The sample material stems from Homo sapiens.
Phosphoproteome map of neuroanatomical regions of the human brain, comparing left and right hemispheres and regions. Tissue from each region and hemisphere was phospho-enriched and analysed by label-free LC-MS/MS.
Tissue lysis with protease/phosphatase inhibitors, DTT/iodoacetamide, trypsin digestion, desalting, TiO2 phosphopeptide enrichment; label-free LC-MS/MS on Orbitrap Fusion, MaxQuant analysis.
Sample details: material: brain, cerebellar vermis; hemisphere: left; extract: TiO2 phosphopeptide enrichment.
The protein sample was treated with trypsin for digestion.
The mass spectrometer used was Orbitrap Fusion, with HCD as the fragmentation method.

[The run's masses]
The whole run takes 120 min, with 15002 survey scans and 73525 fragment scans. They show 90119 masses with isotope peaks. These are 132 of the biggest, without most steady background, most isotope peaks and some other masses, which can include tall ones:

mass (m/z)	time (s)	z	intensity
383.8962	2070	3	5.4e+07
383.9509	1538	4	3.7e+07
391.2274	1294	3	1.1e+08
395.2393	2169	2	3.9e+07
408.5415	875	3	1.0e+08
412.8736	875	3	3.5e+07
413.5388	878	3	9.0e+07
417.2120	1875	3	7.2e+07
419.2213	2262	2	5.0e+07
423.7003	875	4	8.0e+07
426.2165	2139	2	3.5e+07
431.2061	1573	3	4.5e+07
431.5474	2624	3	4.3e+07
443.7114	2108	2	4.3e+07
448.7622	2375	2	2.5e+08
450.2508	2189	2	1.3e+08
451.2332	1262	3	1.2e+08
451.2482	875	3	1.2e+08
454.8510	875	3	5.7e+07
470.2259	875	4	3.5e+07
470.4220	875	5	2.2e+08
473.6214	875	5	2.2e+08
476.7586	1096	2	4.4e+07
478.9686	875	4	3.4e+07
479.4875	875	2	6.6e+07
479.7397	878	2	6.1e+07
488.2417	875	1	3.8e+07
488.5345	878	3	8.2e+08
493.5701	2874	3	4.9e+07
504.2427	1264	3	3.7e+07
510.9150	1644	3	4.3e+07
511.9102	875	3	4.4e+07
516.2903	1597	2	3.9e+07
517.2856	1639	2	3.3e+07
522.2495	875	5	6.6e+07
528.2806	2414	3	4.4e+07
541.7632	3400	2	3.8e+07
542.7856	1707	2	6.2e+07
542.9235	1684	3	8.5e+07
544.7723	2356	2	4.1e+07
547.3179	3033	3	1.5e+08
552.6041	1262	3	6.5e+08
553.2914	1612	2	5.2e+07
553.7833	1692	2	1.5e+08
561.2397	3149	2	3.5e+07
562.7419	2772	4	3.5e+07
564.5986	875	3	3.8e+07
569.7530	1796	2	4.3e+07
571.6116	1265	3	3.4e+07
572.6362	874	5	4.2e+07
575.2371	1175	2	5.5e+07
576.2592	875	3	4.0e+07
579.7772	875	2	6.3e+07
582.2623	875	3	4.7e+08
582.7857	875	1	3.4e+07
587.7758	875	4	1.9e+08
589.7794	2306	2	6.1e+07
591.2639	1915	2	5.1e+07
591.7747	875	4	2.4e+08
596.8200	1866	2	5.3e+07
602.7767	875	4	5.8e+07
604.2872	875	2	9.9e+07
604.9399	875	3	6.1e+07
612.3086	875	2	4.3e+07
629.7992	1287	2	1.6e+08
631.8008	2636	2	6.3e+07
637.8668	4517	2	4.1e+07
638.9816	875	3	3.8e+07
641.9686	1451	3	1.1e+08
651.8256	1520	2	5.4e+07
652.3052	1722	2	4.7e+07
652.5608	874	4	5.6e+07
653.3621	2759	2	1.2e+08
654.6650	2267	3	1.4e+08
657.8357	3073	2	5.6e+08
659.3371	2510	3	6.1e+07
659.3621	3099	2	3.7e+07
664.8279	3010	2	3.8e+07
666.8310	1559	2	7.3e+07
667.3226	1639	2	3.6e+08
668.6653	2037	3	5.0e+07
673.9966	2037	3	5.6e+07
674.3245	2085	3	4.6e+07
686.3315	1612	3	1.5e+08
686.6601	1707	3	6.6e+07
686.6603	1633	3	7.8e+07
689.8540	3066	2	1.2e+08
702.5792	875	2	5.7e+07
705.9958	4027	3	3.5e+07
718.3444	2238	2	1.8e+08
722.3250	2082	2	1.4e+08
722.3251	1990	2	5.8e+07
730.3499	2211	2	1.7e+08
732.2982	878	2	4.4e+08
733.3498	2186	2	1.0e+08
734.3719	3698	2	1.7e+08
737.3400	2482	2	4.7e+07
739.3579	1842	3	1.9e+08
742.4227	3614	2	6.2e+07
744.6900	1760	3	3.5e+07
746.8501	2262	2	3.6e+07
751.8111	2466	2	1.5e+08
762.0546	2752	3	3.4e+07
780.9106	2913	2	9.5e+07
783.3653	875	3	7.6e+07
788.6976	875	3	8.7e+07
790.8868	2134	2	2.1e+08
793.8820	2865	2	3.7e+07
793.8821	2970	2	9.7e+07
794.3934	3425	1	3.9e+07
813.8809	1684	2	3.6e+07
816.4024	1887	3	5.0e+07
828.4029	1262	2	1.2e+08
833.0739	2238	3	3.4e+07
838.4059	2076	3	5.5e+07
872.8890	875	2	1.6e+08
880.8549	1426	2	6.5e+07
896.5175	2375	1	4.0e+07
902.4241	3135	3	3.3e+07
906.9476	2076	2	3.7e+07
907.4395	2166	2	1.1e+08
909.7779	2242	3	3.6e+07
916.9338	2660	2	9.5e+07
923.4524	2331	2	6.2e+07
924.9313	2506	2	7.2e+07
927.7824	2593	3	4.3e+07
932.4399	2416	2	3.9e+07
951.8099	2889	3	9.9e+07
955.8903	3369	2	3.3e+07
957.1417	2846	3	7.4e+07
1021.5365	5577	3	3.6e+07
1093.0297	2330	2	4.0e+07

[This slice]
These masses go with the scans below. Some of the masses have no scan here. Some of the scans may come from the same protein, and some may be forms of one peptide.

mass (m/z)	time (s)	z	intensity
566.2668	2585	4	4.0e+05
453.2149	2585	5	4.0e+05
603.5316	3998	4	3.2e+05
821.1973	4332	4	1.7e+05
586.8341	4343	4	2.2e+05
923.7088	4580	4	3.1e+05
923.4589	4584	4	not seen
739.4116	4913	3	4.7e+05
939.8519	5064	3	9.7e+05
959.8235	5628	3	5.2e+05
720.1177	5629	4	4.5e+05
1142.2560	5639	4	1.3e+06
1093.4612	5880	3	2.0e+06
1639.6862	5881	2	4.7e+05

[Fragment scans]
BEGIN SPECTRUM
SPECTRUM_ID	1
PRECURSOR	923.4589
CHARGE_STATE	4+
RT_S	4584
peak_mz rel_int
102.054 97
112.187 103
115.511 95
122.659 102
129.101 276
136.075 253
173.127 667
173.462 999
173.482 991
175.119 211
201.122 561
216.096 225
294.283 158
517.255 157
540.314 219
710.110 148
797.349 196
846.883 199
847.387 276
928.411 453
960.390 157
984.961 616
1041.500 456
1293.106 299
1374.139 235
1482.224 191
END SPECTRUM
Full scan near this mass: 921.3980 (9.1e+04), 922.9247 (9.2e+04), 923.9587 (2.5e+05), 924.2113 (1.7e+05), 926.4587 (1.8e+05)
Leading candidate: TVISQSLSKYSNSDVIIYVGC[Carbamidomethyl]GERGNEMSEVLR
Match probability: 0.90
Source protein: V-type proton ATPase catalytic subunit A (ATP6V1A, P38606)
Fragment annotation: 102.054 E immonium, 136.075 Y immonium, 173.127 a2, 175.119 y1, 201.122 b2, 216.096 internal SQ, 797.349 y14²⁺, 846.883 y15²⁺, 847.387 y15²⁺ 13C, 928.411 y16²⁺, 984.961 y17²⁺, 1041.500 y18²⁺, 1374.139 y24²⁺

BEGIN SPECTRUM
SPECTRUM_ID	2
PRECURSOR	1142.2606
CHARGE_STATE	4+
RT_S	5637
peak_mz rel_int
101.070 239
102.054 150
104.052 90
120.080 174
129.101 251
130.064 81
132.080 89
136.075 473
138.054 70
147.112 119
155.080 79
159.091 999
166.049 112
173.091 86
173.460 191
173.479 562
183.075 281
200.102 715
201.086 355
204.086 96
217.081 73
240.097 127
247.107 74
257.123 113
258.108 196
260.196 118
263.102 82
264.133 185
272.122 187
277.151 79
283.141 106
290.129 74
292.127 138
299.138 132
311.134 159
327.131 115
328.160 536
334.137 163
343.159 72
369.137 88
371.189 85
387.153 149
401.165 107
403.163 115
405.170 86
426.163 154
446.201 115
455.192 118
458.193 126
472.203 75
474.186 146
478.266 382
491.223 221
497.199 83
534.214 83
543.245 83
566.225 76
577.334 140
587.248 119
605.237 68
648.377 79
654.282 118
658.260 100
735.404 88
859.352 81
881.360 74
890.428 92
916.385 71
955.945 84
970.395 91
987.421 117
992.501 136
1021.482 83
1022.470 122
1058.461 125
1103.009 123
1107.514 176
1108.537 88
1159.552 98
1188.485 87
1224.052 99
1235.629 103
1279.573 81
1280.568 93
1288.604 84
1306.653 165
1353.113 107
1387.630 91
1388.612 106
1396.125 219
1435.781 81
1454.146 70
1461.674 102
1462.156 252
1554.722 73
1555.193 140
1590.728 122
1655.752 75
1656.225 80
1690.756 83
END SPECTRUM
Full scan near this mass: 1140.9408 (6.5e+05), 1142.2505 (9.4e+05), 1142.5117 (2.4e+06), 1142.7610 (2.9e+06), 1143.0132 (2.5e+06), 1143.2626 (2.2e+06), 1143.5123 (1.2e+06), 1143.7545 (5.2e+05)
Leading candidate: AQQYYFDAAEAEAWMSEQELYMMSEEKAKDEQSAVSMLK
Match probability: 0.99
Source protein: Spectrin beta chain, non-erythrocytic 1 (SPTBN1, Q01082)
Fragment annotation: 101.070 Q immonium, 102.054 E immonium, 104.052 M immonium, 120.080 F immonium, 129.101 y1-H2O, 136.075 Y immonium, 147.112 y1, 159.091 W immonium, 173.091 internal AE-CO, 183.075 b2-NH3, 200.102 b2, 201.086 internal AE, 217.081 internal SE, 240.097 internal EQ-H2O, 257.123 internal QQ, 258.108 internal EQ, 260.196 y2, 263.102 internal FD, 264.133 internal QY-CO, 272.122 internal AAE, 277.151 internal LY, 292.127 internal QY, 299.138 internal YY-CO, 311.134 b3-NH3, 327.131 internal YY, 328.160 b3, 334.137 internal FDA, 343.159 internal AAEA, 371.189 internal QEL, 401.165 internal AEAE, 426.163 internal YFD, 455.192 internal QYY, 474.186 b4-NH3, 478.266 y4, 491.223 b4, 497.199 internal YFDA, 577.334 y5, 648.377 y6, 654.282 b5, 735.404 y7, 890.428 y16²⁺, 916.385 b7, 955.945 y17²⁺, 970.395 b8-NH3, 987.421 b8, 992.501 y9, 1021.482 y18²⁺, 1058.461 b9, 1103.009 y19²⁺, 1107.514 y10, 1159.552 y20²⁺, 1224.052 y21²⁺, 1235.629 y11, 1279.573 y22-NH3²⁺, 1306.653 y12, 1387.630 y24-NH3²⁺, 1396.125 y24²⁺, 1461.674 y25²⁺, 1554.722 y26²⁺

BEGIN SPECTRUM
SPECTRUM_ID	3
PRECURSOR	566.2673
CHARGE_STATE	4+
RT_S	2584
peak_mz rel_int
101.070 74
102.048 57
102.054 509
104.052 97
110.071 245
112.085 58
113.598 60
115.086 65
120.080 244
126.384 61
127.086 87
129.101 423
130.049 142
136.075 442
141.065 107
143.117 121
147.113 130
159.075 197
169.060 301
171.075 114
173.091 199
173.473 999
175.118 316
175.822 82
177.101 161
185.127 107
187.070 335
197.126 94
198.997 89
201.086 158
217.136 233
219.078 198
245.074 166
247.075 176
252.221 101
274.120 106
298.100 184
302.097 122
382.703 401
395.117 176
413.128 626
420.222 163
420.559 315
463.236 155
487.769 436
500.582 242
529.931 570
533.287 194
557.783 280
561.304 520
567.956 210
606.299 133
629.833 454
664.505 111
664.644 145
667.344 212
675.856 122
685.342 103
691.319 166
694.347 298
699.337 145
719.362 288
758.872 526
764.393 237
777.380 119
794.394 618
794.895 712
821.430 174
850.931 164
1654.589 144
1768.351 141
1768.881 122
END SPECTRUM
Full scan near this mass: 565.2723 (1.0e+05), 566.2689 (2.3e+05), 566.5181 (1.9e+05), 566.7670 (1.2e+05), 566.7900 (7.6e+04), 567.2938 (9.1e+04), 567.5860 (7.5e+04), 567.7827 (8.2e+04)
Leading candidate: EGEDMIAEEHFGSEKIRER
Match probability: 0.99
Source protein: Spectrin beta chain, non-erythrocytic 1 (SPTBN1, Q01082)
Fragment annotation: 102.054 a1, 104.052 M immonium, 110.071 H immonium, 112.085 R-NH3 immonium, 120.080 F immonium, 159.075 a2, 169.060 b2-H2O, 173.091 internal AE-CO, 175.118 y1, 185.127 internal IA, 187.070 b2, 201.086 internal AE, 245.074 internal ED, 298.100 b3-H2O, 302.097 internal GED, 413.128 b4-H2O, 420.222 y10³⁺, 463.236 y11³⁺, 487.769 y8²⁺, 529.931 y13³⁺, 561.304 y9²⁺, 629.833 y10²⁺, 685.342 y11-H2O²⁺, 694.347 y11²⁺, 758.872 y12²⁺, 794.394 y13²⁺, 794.895 y13²⁺ 13C, 850.931 y14²⁺

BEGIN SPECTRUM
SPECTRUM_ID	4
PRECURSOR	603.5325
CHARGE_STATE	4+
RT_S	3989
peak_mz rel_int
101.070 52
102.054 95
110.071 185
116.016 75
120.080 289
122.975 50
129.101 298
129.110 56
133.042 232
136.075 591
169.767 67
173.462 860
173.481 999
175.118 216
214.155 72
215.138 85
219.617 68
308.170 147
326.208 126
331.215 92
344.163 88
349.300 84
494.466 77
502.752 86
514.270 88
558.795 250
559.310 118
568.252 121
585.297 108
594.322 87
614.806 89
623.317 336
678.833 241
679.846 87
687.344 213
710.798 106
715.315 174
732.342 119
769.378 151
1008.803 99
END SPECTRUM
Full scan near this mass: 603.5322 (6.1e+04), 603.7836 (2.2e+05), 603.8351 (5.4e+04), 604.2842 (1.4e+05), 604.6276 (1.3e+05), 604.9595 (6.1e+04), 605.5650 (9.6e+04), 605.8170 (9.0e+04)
Leading candidate: VAHMEFC[Carbamidomethyl]YQELC[Carbamidomethyl]QLAAERR
Match probability: 0.90
Source protein: Spectrin beta chain, non-erythrocytic 1 (SPTBN1, Q01082)
Fragment annotation: 101.070 Q immonium, 102.054 E immonium, 110.071 H immonium, 120.080 F immonium, 133.042 C(cam) immonium, 136.075 Y immonium, 175.118 y1, 308.170 b3, 331.215 y2, 514.270 y4-NH3, 558.795 y9²⁺, 568.252 b5, 614.806 y10-NH3²⁺, 623.317 y10²⁺, 678.833 y11-NH3²⁺, 687.344 y11²⁺, 715.315 b6

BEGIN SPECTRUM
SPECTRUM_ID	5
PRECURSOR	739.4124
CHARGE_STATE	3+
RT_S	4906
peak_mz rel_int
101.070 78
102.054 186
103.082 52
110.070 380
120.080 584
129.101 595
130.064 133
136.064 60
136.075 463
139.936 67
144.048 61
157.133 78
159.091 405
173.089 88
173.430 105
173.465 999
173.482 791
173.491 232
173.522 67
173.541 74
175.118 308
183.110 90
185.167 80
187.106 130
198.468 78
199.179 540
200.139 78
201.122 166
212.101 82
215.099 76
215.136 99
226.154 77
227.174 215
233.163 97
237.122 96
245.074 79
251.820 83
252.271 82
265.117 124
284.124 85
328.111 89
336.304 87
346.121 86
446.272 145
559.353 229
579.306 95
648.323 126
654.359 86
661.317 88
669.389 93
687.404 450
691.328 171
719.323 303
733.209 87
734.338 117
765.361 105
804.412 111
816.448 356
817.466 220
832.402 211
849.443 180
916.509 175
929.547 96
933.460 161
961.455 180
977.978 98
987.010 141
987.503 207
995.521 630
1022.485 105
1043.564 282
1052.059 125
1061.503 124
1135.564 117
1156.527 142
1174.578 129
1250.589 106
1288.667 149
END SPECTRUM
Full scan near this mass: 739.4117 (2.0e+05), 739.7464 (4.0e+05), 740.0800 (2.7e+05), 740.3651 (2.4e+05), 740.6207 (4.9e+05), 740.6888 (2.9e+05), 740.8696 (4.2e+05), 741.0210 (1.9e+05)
Leading candidate: IIYIREQWANLEQLSAIR
Match probability: 0.99
Source protein: Spectrin beta chain, non-erythrocytic 1 (SPTBN1, Q01082)
Fragment annotation: 101.070 Q immonium, 102.054 E immonium, 136.075 Y immonium, 159.091 W immonium, 175.118 y1, 199.179 a2, 227.174 b2, 446.272 y4, 559.353 y5, 669.389 y6-H2O, 687.404 y6, 816.448 y7, 916.509 b7, 929.547 y8, 987.010 y16-NH3²⁺, 987.503 y16-NH3²⁺ 13C, 995.521 y16²⁺, 1043.564 y9, 1052.059 y17²⁺

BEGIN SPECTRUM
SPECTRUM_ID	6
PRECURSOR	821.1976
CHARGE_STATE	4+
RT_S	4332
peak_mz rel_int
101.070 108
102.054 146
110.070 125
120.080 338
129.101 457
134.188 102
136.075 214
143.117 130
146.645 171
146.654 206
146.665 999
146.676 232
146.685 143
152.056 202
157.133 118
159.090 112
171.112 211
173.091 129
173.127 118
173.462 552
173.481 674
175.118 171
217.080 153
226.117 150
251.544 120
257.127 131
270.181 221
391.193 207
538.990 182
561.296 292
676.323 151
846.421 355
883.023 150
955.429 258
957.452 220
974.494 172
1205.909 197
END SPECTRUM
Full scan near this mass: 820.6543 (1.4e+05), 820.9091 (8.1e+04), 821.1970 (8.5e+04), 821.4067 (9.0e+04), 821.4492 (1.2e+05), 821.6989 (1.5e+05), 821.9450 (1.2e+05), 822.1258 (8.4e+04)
Leading candidate: GIVVGIKVDKGVVPLAGTDGETTTQGLDGLSER
Match probability: 0.90
Source protein: Fructose-bisphosphate aldolase C (ALDOC, P09972)
Fragment annotation: 101.070 Q immonium, 102.054 E immonium, 143.117 a2, 171.112 b2, 175.118 y1, 270.181 b3, 391.193 y3, 561.296 y5, 676.323 y6, 846.421 y8, 957.452 y9-NH3, 974.494 y9

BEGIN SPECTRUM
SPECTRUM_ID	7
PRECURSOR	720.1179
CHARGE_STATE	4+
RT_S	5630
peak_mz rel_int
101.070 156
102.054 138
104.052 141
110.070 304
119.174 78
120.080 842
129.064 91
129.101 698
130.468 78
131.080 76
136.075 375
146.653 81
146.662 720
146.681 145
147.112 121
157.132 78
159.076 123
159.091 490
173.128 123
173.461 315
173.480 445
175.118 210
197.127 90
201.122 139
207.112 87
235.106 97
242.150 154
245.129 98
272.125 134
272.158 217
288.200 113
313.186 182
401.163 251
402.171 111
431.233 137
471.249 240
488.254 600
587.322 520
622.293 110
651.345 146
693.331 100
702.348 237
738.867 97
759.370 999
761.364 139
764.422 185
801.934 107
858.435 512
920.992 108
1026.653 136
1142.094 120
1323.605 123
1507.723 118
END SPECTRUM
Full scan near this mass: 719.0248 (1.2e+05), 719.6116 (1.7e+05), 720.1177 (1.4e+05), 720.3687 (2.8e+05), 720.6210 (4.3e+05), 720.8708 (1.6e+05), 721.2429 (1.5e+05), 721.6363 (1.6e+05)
Leading candidate: SALQAIGVEAHQAVMIGDDIVGDVGGAQR
Match probability: 0.90
Source protein: Phospholysine phosphohistidine inorganic pyrophosphate phosphatase (LHPP, Q9H008)
Fragment annotation: 101.070 Q immonium, 102.054 E immonium, 104.052 M immonium, 110.070 H immonium, 131.080 a2, 159.076 b2, 175.118 y1, 242.150 internal AIG, 272.125 internal VGD, 272.158 b3, 313.186 internal ALQ, 401.163 internal IGDD, 431.233 y4, 471.249 b5, 488.254 y5, 587.322 y6, 702.348 y7, 759.370 y8, 858.435 y9

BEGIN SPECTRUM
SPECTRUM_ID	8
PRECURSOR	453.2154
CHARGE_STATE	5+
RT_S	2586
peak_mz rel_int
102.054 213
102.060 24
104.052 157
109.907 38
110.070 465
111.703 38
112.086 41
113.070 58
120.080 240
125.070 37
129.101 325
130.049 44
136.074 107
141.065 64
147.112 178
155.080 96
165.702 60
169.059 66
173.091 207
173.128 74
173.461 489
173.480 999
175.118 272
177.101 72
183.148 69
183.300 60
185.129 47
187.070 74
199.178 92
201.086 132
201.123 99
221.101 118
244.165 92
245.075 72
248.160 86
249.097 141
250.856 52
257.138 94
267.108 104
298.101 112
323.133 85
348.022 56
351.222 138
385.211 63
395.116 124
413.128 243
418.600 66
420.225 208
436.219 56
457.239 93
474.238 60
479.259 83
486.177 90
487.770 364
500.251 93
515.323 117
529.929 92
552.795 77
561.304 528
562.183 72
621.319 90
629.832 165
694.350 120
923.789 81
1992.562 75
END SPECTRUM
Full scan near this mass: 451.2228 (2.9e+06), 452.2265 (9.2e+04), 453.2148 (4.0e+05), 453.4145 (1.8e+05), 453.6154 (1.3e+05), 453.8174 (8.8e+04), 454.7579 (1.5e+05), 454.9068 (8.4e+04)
Same neutral mass as scan 3, at another charge and at about the same time. Recurring here: that scan's b2, y1, y8²⁺, y9²⁺, y10²⁺, y10³⁺, y11²⁺ and y13³⁺.
Leading candidate: EGEDMIAEEHFGSEKIRER
Match probability: 0.99
Source protein: Spectrin beta chain, non-erythrocytic 1 (SPTBN1, Q01082)
Fragment annotation: 102.054 a1, 104.052 M immonium, 110.070 H immonium, 112.086 R-NH3 immonium, 120.080 F immonium, 169.059 b2-H2O, 173.091 internal AE-CO, 175.118 y1, 185.129 internal IA, 187.070 b2, 201.086 internal AE, 245.075 internal ED, 249.097 internal EH-H2O, 267.108 internal EH, 298.101 b3-H2O, 351.222 y5²⁺, 413.128 b4-H2O, 420.225 y10³⁺, 479.259 y8-NH3²⁺, 487.770 y8²⁺, 529.929 y13³⁺, 552.795 y9-NH3²⁺, 561.304 y9²⁺, 562.183 b5, 621.319 y10-NH3²⁺, 629.832 y10²⁺, 694.350 y11²⁺

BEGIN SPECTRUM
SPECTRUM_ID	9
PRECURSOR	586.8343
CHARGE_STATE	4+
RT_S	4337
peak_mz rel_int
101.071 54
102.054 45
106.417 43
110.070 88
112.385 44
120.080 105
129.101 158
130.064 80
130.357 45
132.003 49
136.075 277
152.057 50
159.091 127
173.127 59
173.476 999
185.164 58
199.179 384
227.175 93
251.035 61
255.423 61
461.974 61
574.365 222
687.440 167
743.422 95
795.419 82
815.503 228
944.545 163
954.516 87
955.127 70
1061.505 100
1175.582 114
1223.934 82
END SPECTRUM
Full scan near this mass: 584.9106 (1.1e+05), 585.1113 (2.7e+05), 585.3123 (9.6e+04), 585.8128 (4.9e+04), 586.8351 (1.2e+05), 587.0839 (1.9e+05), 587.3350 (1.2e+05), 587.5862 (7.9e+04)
Compared with scan 5, this peptide measures about 128.09 Da heavier. Recurring here: that scan's b2. Moved by the same mass: scan 5's y4 to 574.365 (y5 here), y5 to 687.440 (y6 here), y6 to 815.503 (y7 here), y7 to 944.545 (y8 here).
Leading candidate: IIYIREQWANLEQLSAIRK
Match probability: 0.90
Source protein: Spectrin beta chain, non-erythrocytic 1 (SPTBN1, Q01082)
Fragment annotation: 101.071 Q immonium, 102.054 E immonium, 129.101 y1-H2O, 136.075 Y immonium, 159.091 W immonium, 199.179 a2, 227.175 b2, 574.365 y5, 687.440 y6, 815.503 y7, 944.545 y8

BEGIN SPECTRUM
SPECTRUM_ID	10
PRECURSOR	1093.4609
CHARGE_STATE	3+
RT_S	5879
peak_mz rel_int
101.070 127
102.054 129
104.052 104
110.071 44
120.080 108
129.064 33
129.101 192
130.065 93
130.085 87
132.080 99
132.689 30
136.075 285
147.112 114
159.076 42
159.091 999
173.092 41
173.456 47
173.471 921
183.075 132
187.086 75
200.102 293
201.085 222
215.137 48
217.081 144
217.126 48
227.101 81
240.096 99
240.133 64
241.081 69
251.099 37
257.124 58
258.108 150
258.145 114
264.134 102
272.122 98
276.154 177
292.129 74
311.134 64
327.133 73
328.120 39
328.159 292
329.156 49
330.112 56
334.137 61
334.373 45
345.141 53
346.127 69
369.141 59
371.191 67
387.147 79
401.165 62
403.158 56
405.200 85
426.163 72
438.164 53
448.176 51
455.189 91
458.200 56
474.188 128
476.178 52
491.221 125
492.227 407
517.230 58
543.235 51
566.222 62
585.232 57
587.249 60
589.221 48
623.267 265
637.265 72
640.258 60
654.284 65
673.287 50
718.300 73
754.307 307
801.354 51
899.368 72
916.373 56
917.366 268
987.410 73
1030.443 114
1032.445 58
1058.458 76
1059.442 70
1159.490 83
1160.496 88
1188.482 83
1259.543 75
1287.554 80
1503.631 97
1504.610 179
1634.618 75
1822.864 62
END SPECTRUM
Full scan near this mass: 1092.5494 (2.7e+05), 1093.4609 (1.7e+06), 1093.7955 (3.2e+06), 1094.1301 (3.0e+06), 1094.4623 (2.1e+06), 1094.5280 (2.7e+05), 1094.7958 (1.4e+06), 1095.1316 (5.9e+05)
Relative to scan 2, the neutral mass is about 1287.65 Da lighter. Recurring here: scan 2's b2, b3, b4, b5, b7, b8, b9 and y1.
Leading candidate: AQQYYFDAAEAEAWMSEQELYMMSEEK
Match probability: 0.99
Source protein: Spectrin beta chain, non-erythrocytic 1 (SPTBN1, Q01082)
Fragment annotation: 101.070 Q immonium, 102.054 E immonium, 104.052 M immonium, 120.080 F immonium, 129.101 y1-H2O, 130.065 y2-NH3²⁺, 130.085 y1-NH3, 136.075 Y immonium, 147.112 y1, 159.091 W immonium, 173.092 internal AE-CO, 183.075 b2-NH3, 200.102 b2, 201.085 internal AE, 217.081 internal SE, 240.096 internal EQ-H2O, 257.124 internal QQ, 258.108 internal EQ, 258.145 y2-H2O, 264.134 internal QY-CO, 272.122 internal AAE, 276.154 y2, 292.129 internal QY, 311.134 b3-NH3, 327.133 internal YY, 328.159 b3, 334.137 internal FDA, 345.141 internal SEQ, 369.141 y6-NH3²⁺, 371.191 internal QEL, 387.147 internal EQE, 401.165 internal AEAE, 405.200 y3, 426.163 internal YFD, 455.189 internal QYY, 458.200 internal AEAW, 474.188 b4-NH3, 476.178 internal MSEQ, 491.221 b4, 492.227 y4, 623.267 y5, 637.265 b5-NH3, 654.284 b5, 754.307 y6, 801.354 b6, 916.373 b7, 917.366 y7, 987.410 b8, 1030.443 y8, 1058.458 b9, 1159.490 y9, 1160.496 y9 13C, 1287.554 y10, 1503.631 y12

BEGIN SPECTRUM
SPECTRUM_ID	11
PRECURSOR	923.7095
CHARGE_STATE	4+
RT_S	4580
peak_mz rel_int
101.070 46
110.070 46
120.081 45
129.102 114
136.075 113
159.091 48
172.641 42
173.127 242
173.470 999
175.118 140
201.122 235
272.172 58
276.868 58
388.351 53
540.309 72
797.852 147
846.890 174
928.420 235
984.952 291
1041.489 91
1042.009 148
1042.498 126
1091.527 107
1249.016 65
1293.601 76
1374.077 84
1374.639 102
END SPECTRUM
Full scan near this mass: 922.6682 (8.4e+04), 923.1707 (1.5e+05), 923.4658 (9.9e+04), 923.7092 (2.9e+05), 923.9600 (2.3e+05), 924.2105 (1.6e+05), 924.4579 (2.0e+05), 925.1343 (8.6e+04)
Leading candidate: TVISQSLSKYSNSDVIIYVGC[Carbamidomethyl]GERGNEMSEVLR with an M+1 precursor
Match probability: 0.60
Source protein: V-type proton ATPase catalytic subunit A (ATP6V1A, P38606), if the peptide is right
Fragment annotation: 101.070 Q immonium, 136.075 Y immonium, 173.127 a2, 175.118 y1, 201.122 b2, 846.890 y15²⁺, 928.420 y16²⁺, 984.952 y17²⁺, 1041.489 y18²⁺

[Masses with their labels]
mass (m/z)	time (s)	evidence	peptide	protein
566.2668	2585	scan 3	EGEDMIAEEHFGSEKIRER	SPTBN1
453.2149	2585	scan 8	EGEDMIAEEHFGSEKIRER	SPTBN1
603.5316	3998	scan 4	VAHMEFC[Carbamidomethyl]YQELC[Carbamidomethyl]QLAAERR	SPTBN1
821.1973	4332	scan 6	GIVVGIKVDKGVVPLAGTDGETTTQGLDGLSER	ALDOC
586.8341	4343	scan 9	IIYIREQWANLEQLSAIRK	SPTBN1
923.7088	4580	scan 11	TVISQSLSKYSNSDVIIYVGC[Carbamidomethyl]GERGNEMSEVLR with an M+1 precursor (uncertain)	ATP6V1A, if the peptide is right
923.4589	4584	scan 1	TVISQSLSKYSNSDVIIYVGC[Carbamidomethyl]GERGNEMSEVLR	ATP6V1A
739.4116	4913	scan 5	IIYIREQWANLEQLSAIR	SPTBN1
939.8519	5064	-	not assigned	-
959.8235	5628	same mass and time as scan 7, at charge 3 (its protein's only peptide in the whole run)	SALQAIGVEAHQAVMIGDDIVGDVGGAQR	LHPP (rests on one peptide)
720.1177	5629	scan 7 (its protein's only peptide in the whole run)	SALQAIGVEAHQAVMIGDDIVGDVGGAQR	LHPP (rests on one peptide)
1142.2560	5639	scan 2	AQQYYFDAAEAEAWMSEQELYMMSEEKAKDEQSAVSMLK	SPTBN1
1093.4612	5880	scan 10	AQQYYFDAAEAEAWMSEQELYMMSEEK	SPTBN1
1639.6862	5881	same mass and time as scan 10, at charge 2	AQQYYFDAAEAEAWMSEQELYMMSEEK	SPTBN1

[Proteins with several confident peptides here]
- Scans 2, 3, 4, 5, 8, 9 and 10: 6 peptides of Spectrin beta chain, non-erythrocytic 1 (SPTBN1, Q01082). These scans cover residues 613-631, 700-737 and 1594-1632 of its 2364 residues.